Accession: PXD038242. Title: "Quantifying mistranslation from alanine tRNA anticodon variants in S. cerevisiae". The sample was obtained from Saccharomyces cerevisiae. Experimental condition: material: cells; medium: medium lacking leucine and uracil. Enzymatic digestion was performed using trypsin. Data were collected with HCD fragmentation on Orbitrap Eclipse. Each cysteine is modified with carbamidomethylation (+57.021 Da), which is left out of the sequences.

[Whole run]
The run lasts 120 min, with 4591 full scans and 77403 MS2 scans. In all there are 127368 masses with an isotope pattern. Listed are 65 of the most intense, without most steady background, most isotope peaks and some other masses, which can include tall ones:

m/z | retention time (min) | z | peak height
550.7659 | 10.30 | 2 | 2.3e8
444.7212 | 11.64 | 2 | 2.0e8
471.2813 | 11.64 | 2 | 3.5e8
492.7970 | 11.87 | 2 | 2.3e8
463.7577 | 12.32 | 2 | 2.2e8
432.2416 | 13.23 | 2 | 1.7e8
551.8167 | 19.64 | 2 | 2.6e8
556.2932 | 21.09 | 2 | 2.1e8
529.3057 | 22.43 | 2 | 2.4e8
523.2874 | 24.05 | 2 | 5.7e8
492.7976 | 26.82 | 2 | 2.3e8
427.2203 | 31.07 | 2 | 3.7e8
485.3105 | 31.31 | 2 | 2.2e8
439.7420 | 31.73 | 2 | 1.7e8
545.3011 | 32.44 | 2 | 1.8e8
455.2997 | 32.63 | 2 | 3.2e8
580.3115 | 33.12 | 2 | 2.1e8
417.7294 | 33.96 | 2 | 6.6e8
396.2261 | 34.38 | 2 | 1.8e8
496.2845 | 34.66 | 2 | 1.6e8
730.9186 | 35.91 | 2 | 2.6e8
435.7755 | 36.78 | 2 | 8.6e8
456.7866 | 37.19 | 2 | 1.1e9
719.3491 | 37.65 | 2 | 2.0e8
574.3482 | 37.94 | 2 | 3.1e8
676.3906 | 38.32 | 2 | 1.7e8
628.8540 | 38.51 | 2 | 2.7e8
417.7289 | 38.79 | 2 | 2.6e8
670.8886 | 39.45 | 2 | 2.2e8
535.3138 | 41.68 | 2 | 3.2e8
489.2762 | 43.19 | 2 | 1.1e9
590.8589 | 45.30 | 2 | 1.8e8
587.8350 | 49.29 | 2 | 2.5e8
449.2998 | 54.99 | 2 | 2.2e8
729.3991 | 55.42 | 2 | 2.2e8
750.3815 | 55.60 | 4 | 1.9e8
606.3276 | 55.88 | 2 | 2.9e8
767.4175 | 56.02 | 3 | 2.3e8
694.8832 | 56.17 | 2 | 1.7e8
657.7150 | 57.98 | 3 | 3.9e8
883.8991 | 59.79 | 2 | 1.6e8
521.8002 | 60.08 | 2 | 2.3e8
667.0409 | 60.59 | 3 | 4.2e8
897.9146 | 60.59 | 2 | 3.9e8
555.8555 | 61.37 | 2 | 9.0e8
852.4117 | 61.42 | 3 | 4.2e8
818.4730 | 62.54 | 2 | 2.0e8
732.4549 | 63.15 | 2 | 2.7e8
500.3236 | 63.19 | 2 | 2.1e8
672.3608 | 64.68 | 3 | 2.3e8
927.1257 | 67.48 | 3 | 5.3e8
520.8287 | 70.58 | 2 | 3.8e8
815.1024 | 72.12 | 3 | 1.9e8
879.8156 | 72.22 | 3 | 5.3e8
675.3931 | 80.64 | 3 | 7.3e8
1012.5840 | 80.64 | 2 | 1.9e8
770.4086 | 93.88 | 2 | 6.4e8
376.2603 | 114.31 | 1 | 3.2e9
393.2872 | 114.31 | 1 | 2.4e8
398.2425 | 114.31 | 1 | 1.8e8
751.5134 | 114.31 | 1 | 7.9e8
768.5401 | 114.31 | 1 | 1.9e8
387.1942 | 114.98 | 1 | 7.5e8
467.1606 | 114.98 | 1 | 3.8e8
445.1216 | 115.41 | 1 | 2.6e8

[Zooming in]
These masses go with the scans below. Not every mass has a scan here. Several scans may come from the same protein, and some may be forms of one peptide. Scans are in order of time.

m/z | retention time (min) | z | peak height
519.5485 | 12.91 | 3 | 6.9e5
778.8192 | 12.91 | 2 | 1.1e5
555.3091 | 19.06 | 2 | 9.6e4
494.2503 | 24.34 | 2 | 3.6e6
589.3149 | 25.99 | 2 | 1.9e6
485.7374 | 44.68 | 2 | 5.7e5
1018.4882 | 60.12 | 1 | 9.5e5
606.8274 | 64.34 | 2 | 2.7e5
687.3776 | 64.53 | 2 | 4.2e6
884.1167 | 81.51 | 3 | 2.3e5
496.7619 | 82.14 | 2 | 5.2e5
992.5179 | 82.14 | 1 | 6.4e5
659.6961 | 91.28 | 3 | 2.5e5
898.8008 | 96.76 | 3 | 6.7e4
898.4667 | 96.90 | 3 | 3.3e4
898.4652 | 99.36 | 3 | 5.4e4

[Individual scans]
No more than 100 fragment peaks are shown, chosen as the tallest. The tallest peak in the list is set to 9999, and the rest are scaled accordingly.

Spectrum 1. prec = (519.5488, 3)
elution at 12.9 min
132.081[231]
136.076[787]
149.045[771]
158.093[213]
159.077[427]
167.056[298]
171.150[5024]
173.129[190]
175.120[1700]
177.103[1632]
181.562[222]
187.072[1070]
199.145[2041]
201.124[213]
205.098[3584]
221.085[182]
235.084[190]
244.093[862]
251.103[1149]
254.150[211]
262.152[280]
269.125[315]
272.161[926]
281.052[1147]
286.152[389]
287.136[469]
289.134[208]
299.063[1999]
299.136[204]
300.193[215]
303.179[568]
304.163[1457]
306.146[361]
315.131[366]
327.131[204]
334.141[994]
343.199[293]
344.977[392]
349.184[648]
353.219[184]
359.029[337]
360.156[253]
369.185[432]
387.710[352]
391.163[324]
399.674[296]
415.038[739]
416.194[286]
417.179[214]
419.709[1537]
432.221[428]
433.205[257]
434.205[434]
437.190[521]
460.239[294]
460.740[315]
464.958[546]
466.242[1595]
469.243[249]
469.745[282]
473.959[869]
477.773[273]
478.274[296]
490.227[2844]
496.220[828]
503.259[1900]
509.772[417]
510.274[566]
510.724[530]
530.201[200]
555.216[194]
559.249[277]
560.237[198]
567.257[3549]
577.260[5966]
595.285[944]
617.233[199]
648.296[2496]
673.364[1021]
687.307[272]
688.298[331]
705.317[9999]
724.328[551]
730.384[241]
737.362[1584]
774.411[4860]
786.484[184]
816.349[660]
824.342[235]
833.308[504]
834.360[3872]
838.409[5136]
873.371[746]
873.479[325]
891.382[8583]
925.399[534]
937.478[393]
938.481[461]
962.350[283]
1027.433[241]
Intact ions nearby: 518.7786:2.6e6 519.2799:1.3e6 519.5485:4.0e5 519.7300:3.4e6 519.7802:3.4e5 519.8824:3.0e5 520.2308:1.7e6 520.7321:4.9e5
Likeliest peptide: DYNHSTDEEYQR
Assignment confidence: 0.90
Peak labels:
y1: 175.12
y2: 303.18
y3: 466.24
y4: 595.29
y5: 724.33
y8: 1027.43
b4: 530.20
b5: 617.23
b7: 833.31
b8: 962.35
y1-NH3: 158.09
y2-NH3: 286.15
a2: 251.10
Imm-Y: 136.08
Further peaks fit a co-eluting peptide: FGEGASGEER (2+, m/z 519.73): b2 205.10, y2 304.16, b3 334.14, b4 391.16, y3 433.21, y4 490.23, y5 577.26, y6 648.30, y7 705.32, y8 834.36, y9 891.38

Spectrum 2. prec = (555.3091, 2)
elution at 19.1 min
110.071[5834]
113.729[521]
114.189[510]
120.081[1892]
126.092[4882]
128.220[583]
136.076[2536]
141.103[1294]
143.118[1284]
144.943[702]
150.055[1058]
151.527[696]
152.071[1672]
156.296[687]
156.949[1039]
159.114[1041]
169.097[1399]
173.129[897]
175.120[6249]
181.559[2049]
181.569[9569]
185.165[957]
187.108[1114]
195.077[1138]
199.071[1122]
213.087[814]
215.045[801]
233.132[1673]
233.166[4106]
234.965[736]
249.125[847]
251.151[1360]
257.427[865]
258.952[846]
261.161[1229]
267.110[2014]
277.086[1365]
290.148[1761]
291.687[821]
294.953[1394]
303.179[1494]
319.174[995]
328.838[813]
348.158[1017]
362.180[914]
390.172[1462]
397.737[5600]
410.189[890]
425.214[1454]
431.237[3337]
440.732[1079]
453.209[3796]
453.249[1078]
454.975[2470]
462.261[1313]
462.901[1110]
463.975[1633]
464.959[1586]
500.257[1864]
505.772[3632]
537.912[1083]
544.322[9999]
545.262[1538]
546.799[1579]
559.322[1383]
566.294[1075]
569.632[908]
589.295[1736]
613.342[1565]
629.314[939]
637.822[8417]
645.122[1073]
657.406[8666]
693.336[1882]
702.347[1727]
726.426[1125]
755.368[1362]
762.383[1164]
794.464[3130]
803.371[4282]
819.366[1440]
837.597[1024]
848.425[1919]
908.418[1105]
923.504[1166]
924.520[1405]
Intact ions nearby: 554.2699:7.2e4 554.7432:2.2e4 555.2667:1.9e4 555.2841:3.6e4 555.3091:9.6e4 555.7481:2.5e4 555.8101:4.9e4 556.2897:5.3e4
Likeliest peptide: VSEHILQQR
Assignment confidence: 0.99
Peak labels:
y1: 175.12
y2: 303.18
y3: 431.24
y4: 544.32
y5: 657.41
y6: 794.46
y6²⁺: 397.74
y7: 923.50
y7²⁺: 462.26
y8²⁺: 505.77
b2: 187.11
b4: 453.21
b5: 566.29
y7-H2O²⁺: 453.25
b2-H2O: 169.10
a2: 159.11
a4: 425.21
prec-NH3²⁺: 546.80
Imm-H: 110.07

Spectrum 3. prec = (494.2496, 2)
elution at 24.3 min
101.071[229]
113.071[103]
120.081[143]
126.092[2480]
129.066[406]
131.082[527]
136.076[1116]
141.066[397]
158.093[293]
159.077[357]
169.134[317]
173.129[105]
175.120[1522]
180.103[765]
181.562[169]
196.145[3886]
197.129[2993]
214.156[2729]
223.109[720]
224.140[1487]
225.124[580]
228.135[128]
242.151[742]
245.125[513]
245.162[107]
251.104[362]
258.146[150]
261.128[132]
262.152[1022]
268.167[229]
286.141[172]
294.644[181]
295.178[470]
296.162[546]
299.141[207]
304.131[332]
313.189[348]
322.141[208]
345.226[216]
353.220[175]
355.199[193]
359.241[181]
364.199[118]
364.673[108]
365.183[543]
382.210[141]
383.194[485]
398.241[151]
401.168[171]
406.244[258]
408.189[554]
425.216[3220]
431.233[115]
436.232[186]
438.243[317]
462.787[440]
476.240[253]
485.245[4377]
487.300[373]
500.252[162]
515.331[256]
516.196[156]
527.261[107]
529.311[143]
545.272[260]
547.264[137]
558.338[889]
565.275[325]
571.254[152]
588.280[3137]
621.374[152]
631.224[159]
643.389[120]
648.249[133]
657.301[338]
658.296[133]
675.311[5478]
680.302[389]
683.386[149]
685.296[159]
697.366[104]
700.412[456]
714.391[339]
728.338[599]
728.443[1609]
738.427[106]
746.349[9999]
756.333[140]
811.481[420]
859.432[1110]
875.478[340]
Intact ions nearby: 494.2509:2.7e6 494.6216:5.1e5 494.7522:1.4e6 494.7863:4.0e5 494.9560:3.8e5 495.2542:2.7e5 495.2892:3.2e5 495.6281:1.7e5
Likeliest peptide: QLASYYSR
Assignment confidence: 0.99
Peak labels:
y1: 175.12
y2: 262.15
y3: 425.22
y4: 588.28
y4²⁺: 294.64
y5: 675.31
y6: 746.35
y7: 859.43
b2: 242.15
b3: 313.19
y1-NH3: 158.09
y2-NH3: 245.13
y3-NH3: 408.19
y4-NH3: 571.25
y5-H2O: 657.30
y6-H2O: 728.34
y6-H2O²⁺: 364.67
b2-H2O: 224.14
b2-NH3: 225.12
b3-H2O: 295.18
b3-NH3: 296.16
b4-H2O: 382.21
b4-NH3: 383.19
b5-H2O: 545.27
a1: 101.07
a2: 214.16
prec-H2O²⁺: 485.25
internal AS-CO: 131.08
internal AS-H2O: 141.07
internal AS: 159.08
internal SY-CO: 223.11
internal SY: 251.10
internal ASY-H2O: 304.13
internal ASY: 322.14
Imm-Y: 136.08

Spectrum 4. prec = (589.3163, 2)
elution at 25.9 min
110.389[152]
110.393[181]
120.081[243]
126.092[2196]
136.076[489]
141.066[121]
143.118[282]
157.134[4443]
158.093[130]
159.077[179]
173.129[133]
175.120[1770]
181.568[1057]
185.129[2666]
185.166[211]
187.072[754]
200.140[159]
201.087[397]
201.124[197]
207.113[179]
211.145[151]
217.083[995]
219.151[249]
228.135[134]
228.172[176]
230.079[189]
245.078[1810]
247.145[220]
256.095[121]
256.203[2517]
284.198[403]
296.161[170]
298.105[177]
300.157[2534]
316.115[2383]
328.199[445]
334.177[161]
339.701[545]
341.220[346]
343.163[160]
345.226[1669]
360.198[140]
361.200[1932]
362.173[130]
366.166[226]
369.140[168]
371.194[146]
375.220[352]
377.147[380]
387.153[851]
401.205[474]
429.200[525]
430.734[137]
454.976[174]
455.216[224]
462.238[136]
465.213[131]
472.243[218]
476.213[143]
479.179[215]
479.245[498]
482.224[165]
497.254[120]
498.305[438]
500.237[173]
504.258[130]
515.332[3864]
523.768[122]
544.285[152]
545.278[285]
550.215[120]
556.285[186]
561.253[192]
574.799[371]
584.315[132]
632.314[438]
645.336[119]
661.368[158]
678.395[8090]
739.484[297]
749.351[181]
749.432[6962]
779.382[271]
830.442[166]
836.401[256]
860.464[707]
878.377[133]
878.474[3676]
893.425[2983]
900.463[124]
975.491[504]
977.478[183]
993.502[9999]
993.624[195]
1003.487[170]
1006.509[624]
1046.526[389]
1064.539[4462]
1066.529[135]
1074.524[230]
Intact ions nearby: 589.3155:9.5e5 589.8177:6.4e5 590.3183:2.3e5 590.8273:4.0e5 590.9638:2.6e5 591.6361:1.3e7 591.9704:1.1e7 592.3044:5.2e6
Likeliest peptide: LADEAYK[Acetyl]K[Acetyl]R
Assignment confidence: 0.90
Peak labels:
y1: 175.12
y2: 345.23
y3: 515.33
y4: 678.40
y4²⁺: 339.70
y5: 749.43
y5²⁺: 375.22
y6: 878.47
y7: 993.50
y7²⁺: 497.25
y8: 1064.54
b2: 185.13
b3: 300.16
b4: 429.20
b5: 500.24
y1-NH3: 158.09
y2-NH3: 328.20
y3-NH3: 498.31
y4-NH3: 661.37
y6-H2O: 860.46
y6-H2O²⁺: 430.73
y7-H2O: 975.49
y8-H2O: 1046.53
y8-H2O²⁺: 523.77
b5-H2O: 482.22
a2: 157.13
a4: 401.21
a5: 472.24
internal AD-CO: 159.08
internal AD: 187.07
internal EA: 201.09
internal DE-CO: 217.08
internal DE: 245.08
internal ADE-H2O: 298.11
internal ADE: 316.12
internal YK[Acetyl]: 334.18
internal K[Acetyl]K[Acetyl]: 341.22
internal ADEA: 387.15
internal DEAY: 479.18
Imm-K(ac)-NH3: 126.09
Imm-Y: 136.08
Imm-K(ac): 143.12

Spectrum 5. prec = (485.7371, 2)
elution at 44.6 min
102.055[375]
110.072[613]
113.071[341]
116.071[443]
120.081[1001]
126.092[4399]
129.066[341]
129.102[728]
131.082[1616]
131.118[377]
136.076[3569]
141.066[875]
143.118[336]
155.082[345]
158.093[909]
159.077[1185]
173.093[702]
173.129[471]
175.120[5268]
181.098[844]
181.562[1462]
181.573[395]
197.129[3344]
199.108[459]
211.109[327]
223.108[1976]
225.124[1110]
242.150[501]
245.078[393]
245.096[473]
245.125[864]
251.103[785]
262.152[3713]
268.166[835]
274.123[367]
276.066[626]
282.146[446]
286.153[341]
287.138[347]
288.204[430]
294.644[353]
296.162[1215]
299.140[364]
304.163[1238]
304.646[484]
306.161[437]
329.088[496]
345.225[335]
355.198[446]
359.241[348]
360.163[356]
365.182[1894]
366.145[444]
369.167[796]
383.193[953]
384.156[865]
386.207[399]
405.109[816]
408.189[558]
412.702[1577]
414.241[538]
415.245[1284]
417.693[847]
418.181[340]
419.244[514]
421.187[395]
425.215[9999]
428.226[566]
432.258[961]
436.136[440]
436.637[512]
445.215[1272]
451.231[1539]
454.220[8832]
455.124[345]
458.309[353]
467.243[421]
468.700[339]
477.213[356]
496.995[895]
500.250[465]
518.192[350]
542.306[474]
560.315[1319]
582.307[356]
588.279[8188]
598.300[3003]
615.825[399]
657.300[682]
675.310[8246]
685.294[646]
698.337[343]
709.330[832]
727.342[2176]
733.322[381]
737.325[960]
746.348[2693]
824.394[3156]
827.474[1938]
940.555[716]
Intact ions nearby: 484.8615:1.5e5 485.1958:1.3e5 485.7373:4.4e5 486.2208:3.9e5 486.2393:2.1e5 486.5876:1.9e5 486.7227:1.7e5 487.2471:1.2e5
Relative to scan 3, this peptide measures about 17.02 Da lighter. Shared peaks include that scan's y1, y2, y3, y4, y4²⁺, y5 and y6. Moved by the same mass: scan 3's b2 to 225.12, b3 to 296.16.
Likeliest peptide: [Gln->pyro-Glu]-QLASYYSR
Assignment confidence: 0.99
Peak labels:
y1: 175.12
y2: 262.15
y3: 425.22
y4: 588.28
y4²⁺: 294.64
y5: 675.31
y6: 746.35
b2: 225.12
b3: 296.16
b4: 383.19
y1-NH3: 158.09
y2-NH3: 245.13
y3-NH3: 408.19
y5-H2O: 657.30
b4-H2O: 365.18
a2: 197.13
a3: 268.17
a4: 355.20
internal AS-CO: 131.08
internal AS-H2O: 141.07
internal AS: 159.08
internal SY-CO: 223.11
internal SY: 251.10
Imm-Y: 136.08

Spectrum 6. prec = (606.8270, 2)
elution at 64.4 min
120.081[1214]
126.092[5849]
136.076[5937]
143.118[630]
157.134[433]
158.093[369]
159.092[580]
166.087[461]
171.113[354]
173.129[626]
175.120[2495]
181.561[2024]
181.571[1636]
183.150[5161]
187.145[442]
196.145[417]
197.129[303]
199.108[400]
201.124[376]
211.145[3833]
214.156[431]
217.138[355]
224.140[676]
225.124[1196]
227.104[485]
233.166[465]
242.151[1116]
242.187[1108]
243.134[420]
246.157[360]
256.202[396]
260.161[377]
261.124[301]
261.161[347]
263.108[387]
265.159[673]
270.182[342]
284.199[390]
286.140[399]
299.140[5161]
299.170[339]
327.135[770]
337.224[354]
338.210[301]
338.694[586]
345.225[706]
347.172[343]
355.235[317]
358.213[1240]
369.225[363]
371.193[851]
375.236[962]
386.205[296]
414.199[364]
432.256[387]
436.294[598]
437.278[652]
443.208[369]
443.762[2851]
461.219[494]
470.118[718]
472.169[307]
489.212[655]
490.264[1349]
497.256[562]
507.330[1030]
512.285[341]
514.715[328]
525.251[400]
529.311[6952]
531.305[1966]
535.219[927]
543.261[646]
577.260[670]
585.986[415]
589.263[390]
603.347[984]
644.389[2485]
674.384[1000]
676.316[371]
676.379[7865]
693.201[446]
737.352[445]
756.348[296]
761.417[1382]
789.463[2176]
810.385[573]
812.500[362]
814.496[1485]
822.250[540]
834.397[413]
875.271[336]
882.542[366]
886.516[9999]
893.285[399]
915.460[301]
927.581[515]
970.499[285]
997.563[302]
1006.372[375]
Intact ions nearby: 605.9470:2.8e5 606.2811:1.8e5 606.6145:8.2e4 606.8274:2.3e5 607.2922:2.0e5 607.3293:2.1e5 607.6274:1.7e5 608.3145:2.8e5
Likeliest peptide: YYPIFPGSIR
Assignment confidence: 0.99
Peak labels:
y1: 175.12
y3: 375.24
y4: 432.26
y5: 529.31
y5²⁺: 265.16
y6: 676.38
y6²⁺: 338.69
y7: 789.46
y8: 886.52
y8²⁺: 443.76
b2: 327.14
y1-NH3: 158.09
y3-NH3: 358.21
y5-NH3: 512.29
a2: 299.14
internal SI-CO: 173.13
internal PI-CO: 183.15
internal SI: 201.12
internal PI: 211.15
internal IF-CO: 233.17
internal YP: 261.12
internal IF: 261.16
Imm-F: 120.08
Imm-Y: 136.08

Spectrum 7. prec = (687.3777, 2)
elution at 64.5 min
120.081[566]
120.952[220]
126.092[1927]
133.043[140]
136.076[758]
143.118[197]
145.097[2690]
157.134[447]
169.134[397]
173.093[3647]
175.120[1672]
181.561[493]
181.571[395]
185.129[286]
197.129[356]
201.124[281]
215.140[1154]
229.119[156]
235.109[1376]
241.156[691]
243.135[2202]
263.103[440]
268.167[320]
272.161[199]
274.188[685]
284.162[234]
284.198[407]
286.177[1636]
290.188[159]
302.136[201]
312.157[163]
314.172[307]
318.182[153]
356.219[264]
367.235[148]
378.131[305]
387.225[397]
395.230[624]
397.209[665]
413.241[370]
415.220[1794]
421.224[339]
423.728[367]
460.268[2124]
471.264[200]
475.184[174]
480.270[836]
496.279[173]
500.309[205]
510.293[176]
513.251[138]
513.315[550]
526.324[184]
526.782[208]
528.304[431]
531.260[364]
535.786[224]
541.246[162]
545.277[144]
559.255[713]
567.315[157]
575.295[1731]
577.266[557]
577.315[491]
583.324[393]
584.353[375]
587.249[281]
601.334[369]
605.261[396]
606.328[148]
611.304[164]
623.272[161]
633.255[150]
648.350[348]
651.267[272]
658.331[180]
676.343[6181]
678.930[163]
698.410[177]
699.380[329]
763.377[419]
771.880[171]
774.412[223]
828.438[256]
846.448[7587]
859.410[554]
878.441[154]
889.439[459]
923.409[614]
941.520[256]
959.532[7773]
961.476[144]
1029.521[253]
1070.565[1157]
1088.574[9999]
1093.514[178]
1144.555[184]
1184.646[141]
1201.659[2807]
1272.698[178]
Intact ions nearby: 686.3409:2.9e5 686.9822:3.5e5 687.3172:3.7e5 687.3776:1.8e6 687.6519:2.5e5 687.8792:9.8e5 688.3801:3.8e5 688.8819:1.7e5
Likeliest peptide: TAIELK[Acetyl]TDWVR
Assignment confidence: 0.99
Peak labels:
y1: 175.12
y2: 274.19
y3: 460.27
y4: 575.30
y5: 676.34
y6: 846.45
y6²⁺: 423.73
y7: 959.53
y7²⁺: 480.27
y8: 1088.57
y9: 1201.66
y9²⁺: 601.33
y10: 1272.70
b2: 173.09
b3: 286.18
b4: 415.22
b5: 528.30
b6: 698.41
y5-H2O: 658.33
y6-H2O: 828.44
y7-H2O: 941.52
y7-H2O²⁺: 471.26
y8-H2O: 1070.57
y8-H2O²⁺: 535.79
b3-H2O: 268.17
b4-H2O: 397.21
b5-H2O: 510.29
a2: 145.10
a4: 387.23
a5: 500.31
internal AI-CO: 157.13
internal AI: 185.13
internal IE-CO: 215.14
internal IE: 243.14
internal K[Acetyl]T: 272.16
internal LK[Acetyl]: 284.20
internal AIE: 314.17
internal IEL: 356.22
internal ELK[Acetyl]-H2O: 395.23
internal ELK[Acetyl]: 413.24
internal IELK[Acetyl]: 526.32
Imm-K(ac)-NH3: 126.09
Imm-K(ac): 143.12

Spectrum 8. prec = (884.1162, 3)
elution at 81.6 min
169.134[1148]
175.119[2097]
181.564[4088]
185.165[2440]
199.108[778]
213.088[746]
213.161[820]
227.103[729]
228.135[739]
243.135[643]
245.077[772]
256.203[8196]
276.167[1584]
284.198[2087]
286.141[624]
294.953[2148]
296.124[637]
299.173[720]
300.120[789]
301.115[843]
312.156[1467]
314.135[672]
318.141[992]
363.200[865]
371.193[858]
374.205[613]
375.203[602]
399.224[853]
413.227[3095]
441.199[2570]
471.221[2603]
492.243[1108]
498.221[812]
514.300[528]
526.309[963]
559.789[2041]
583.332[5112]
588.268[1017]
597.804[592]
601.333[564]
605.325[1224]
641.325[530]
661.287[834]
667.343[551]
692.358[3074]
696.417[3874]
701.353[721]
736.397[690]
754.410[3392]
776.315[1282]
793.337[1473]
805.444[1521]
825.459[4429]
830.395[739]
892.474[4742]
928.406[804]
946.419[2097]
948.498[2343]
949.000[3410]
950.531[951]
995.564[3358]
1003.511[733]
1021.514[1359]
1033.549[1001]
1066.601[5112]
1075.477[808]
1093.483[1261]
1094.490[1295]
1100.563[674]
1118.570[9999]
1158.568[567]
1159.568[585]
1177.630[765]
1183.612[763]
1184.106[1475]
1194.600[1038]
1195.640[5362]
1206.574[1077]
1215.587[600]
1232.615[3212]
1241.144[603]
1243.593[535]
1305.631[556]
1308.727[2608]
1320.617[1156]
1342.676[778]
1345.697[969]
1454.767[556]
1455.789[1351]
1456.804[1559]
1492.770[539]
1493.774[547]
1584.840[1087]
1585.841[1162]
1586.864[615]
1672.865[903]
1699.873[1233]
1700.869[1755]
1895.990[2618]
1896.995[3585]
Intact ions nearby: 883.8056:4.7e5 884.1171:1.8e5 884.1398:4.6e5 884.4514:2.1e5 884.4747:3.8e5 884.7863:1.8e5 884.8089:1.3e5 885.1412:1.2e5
Likeliest peptide: IVPDSPTYDK[Acetyl]FLNPESLSLETSR
Assignment confidence: 0.98
Peak labels:
y1: 175.12
y3: 363.20
y4: 492.24
y5: 605.33
y6: 692.36
y7: 805.44
y8: 892.47
y9: 1021.51
y10: 1118.57
y10²⁺: 559.79
y11: 1232.62
y12: 1345.70
y13: 1492.77
b2: 213.16
b10: 1158.57
b11: 1305.63
y9-H2O: 1003.51
y10-H2O: 1100.56
y11-NH3: 1215.59
b12-NH3²⁺: 701.35
a2: 185.17
internal SPT: 286.14
internal PES-H2O: 296.12
internal PDS: 300.12
internal VPD: 312.16
internal PES: 314.14
internal FLN: 375.20
internal PDSPT: 498.22
internal PDSPTY: 661.29
b10 iso1: 1159.57
y13 iso1: 1493.77

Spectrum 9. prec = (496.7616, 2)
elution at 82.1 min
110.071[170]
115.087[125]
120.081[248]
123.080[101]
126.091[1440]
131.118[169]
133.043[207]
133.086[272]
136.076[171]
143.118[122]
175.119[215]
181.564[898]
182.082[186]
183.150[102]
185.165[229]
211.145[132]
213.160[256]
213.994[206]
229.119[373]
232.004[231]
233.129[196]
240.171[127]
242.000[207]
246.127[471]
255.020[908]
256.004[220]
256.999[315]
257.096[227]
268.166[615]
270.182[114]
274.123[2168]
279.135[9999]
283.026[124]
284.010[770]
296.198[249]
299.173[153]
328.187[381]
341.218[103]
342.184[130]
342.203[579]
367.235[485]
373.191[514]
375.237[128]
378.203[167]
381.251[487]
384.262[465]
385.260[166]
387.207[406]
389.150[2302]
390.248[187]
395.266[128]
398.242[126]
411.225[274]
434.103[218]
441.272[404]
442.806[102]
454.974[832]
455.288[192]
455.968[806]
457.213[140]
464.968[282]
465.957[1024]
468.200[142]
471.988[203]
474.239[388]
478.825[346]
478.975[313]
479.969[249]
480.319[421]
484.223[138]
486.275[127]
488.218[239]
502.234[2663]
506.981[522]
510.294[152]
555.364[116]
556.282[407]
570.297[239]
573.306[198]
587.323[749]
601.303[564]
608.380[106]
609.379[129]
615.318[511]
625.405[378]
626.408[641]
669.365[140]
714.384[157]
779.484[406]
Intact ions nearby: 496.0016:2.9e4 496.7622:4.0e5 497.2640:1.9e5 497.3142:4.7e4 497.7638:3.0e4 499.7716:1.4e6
Likeliest peptide: LCLDIVPY
Assignment confidence: 0.98
Peak labels:
y1: 182.08
y2: 279.14
y3: 378.20
b2: 274.12
b3: 387.21
b4: 502.23
b5: 615.32
b6: 714.38
b4-H2O: 484.22
a2: 246.13
a4: 474.24
a5: 587.32
internal DIV: 328.19
internal LDI: 342.20
internal CLD: 389.15
internal LDIV: 441.27
Imm-C(cam): 133.04
Imm-Y: 136.08

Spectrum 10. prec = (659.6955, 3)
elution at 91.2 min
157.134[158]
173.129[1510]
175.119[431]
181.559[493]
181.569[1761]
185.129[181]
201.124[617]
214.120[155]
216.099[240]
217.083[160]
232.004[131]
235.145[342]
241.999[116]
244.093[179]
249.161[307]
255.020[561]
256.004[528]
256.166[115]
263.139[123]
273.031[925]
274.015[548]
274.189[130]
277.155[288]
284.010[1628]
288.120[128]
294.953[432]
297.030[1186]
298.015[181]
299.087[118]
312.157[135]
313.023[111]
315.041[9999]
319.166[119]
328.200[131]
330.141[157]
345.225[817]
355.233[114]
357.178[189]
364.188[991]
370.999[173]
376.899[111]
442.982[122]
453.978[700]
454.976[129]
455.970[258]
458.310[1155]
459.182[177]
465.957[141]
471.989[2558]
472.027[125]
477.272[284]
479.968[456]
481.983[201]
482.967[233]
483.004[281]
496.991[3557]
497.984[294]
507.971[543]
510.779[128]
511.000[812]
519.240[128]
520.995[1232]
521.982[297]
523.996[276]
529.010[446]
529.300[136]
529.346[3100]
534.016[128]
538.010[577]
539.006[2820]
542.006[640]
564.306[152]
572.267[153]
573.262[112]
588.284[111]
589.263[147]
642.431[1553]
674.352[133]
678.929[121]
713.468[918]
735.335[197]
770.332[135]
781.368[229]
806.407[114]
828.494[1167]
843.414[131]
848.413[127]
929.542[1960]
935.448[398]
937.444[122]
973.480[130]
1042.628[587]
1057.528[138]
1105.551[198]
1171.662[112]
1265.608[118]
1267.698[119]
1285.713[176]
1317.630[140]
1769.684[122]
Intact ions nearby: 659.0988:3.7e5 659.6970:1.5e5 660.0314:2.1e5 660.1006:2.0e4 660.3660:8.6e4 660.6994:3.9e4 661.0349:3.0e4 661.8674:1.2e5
Likeliest peptide: SIYLSQNELTDAIALAVR
Assignment confidence: 0.99
Peak labels:
y1: 175.12
y2: 274.19
y3: 345.23
y4: 458.31
y5: 529.35
y6: 642.43
y7: 713.47
y8: 828.49
y9: 929.54
y10: 1042.63
y11: 1171.66
y12: 1285.71
b2: 201.12
b3: 364.19
b4: 477.27
b5: 564.31
b7: 806.41
b8: 935.45
y3-NH3: 328.20
y12-H2O: 1267.70
b6-H2O: 674.35
b12-H2O: 1317.63
a2: 173.13
internal AIA: 256.17
internal TDA: 288.12
internal SQN: 330.14
internal ALAV: 355.23
internal NEL: 357.18
internal SQNE: 459.18

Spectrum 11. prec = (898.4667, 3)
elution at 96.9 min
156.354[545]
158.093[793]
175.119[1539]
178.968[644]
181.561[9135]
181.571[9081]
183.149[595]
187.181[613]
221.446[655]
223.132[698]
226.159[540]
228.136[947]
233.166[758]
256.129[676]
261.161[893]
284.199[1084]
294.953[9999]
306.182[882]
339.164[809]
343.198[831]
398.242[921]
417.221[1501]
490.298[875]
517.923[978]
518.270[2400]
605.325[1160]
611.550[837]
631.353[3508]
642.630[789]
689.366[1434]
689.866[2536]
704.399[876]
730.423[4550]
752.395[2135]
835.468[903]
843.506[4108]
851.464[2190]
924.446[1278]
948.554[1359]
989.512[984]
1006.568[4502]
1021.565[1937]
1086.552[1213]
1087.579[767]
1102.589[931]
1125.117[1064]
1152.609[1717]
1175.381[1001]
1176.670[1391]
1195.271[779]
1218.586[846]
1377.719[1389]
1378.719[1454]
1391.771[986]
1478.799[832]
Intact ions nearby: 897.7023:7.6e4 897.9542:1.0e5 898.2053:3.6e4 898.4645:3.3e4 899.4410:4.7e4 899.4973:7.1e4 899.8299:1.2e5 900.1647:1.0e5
Likeliest peptide: MVPLAM[Oxidation]GIVSVSDPQMK[Acetyl]VFDTLTR
Assignment confidence: 0.75
Other candidates: M[Oxidation]VPLAMGIVSVSDPQMK[Acetyl]VFDTLTR, probability 0.15
Peak labels (top candidate):
y1: 175.12
y4: 490.30
y5: 605.33
y6: 752.40
y7: 851.46
y8: 1021.57
y9: 1152.61
y11: 1377.72
y11²⁺: 689.37
y17²⁺: 989.51
y1-NH3: 158.09
y11 iso1: 1378.72

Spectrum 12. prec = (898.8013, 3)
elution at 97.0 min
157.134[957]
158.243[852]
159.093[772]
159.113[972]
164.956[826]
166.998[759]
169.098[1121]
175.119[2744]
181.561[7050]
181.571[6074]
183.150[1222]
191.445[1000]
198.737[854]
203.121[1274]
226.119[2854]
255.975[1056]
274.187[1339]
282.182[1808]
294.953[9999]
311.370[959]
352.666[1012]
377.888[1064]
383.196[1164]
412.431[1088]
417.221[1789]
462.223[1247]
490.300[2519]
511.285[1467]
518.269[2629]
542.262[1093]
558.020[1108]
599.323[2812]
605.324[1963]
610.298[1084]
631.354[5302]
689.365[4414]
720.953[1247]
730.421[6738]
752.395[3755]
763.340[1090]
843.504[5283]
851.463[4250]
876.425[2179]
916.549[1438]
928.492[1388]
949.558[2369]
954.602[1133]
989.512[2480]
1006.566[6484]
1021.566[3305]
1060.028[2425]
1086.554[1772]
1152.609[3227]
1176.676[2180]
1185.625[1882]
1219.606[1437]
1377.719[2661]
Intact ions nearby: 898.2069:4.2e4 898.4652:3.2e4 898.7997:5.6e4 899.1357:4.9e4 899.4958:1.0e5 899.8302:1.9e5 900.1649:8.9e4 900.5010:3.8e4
Likeliest peptide: MVPLAM[Oxidation]GIVSVSDPQMK[Acetyl]VFDTLTR picked at isotope +1
Assignment confidence: 0.75
Other candidates: M[Oxidation]VPLAMGIVSVSDPQMK[Acetyl]VFDTLTR picked at isotope +1, probability 0.15
Peak labels (top candidate):
y1: 175.12
y4: 490.30
y5: 605.32
y6: 752.40
y7: 851.46
y8: 1021.57
y8²⁺: 511.29
y9: 1152.61
y11: 1377.72
y11²⁺: 689.37
y17²⁺: 989.51
b9: 928.49
a2: 203.12
internal PLA: 282.18
internal PLAM[Oxidation]GI: 599.32

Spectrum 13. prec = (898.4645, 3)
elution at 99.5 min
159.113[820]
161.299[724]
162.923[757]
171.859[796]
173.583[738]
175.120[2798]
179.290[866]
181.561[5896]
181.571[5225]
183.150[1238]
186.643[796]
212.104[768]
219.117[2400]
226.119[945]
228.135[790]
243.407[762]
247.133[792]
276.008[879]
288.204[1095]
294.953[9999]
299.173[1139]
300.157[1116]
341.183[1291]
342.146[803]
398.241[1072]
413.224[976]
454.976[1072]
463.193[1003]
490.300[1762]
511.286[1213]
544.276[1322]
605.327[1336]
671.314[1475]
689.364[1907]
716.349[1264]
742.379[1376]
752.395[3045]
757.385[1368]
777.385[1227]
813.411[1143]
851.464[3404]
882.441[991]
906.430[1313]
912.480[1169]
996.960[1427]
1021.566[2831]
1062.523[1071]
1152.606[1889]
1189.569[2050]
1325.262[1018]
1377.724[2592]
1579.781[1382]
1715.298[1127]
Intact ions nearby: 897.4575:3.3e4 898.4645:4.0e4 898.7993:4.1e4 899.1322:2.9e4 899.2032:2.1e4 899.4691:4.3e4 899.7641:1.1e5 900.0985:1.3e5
Likeliest peptide: MVPLAM[Oxidation]GIVSVSDPQMK[Acetyl]VFDTLTR
Assignment confidence: 0.65
Other candidates: M[Oxidation]VPLAMGIVSVSDPQMK[Acetyl]VFDTLTR, probability 0.25
Peak labels (top candidate):
y1: 175.12
y4: 490.30
y5: 605.33
y6: 752.40
y7: 851.46
y8: 1021.57
y8²⁺: 511.29
y9: 1152.61
y11: 1377.72
y11²⁺: 689.36
y13: 1579.78
b7: 716.35

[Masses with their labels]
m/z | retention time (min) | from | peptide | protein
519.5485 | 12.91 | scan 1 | DYNHSTDEEYQR | NBR9
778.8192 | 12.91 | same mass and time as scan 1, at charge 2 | DYNHSTDEEYQR | NBR9
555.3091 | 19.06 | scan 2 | VSEHILQQR | POL12
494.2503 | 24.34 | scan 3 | QLASYYSR | RPN1
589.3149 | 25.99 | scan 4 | LADEAYK[Acetyl]K[Acetyl]R | NBR9
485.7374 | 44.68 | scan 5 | [Gln->pyro-Glu]-QLASYYSR | RPN1
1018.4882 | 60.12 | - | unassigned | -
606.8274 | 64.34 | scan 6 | YYPIFPGSIR | POL12
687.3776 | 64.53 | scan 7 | TAIELK[Acetyl]TDWVR | RPN1
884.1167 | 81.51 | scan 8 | IVPDSPTYDK[Acetyl]FLNPESLSLETSR | POL12
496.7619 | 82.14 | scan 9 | LCLDIVPY | RPN1
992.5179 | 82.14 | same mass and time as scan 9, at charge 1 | LCLDIVPY | RPN1
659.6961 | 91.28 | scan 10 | SIYLSQNELTDAIALAVR | RPN1
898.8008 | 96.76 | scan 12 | MVPLAM[Oxidation]GIVSVSDPQMK[Acetyl]VFDTLTR picked at isotope +1 (site uncertain) | RPN1
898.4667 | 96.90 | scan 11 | MVPLAM[Oxidation]GIVSVSDPQMK[Acetyl]VFDTLTR (site uncertain) | RPN1
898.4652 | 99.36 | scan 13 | MVPLAM[Oxidation]GIVSVSDPQMK[Acetyl]VFDTLTR (site uncertain) | RPN1

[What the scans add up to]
- Scans 1 and 4: 2 peptides of Endonuclease NBR9 (NBR9, Q08954). These scans cover residues 17-28 and 32-40 of its 240 residues.
- Scans 2, 6 and 8: 3 peptides of DNA polymerase alpha subunit B (POL12, P38121). These scans cover residues 300-322, 560-568 and 570-579 of its 705 residues.
- Scans 3, 5, 7, 9, 10, 11, 12 and 13: 5 peptides of 26S proteasome regulatory subunit RPN1 (RPN1, P38764). These scans cover residues 203-210, 270-287, 554-564, 775-798 and 833-840 of its 993 residues.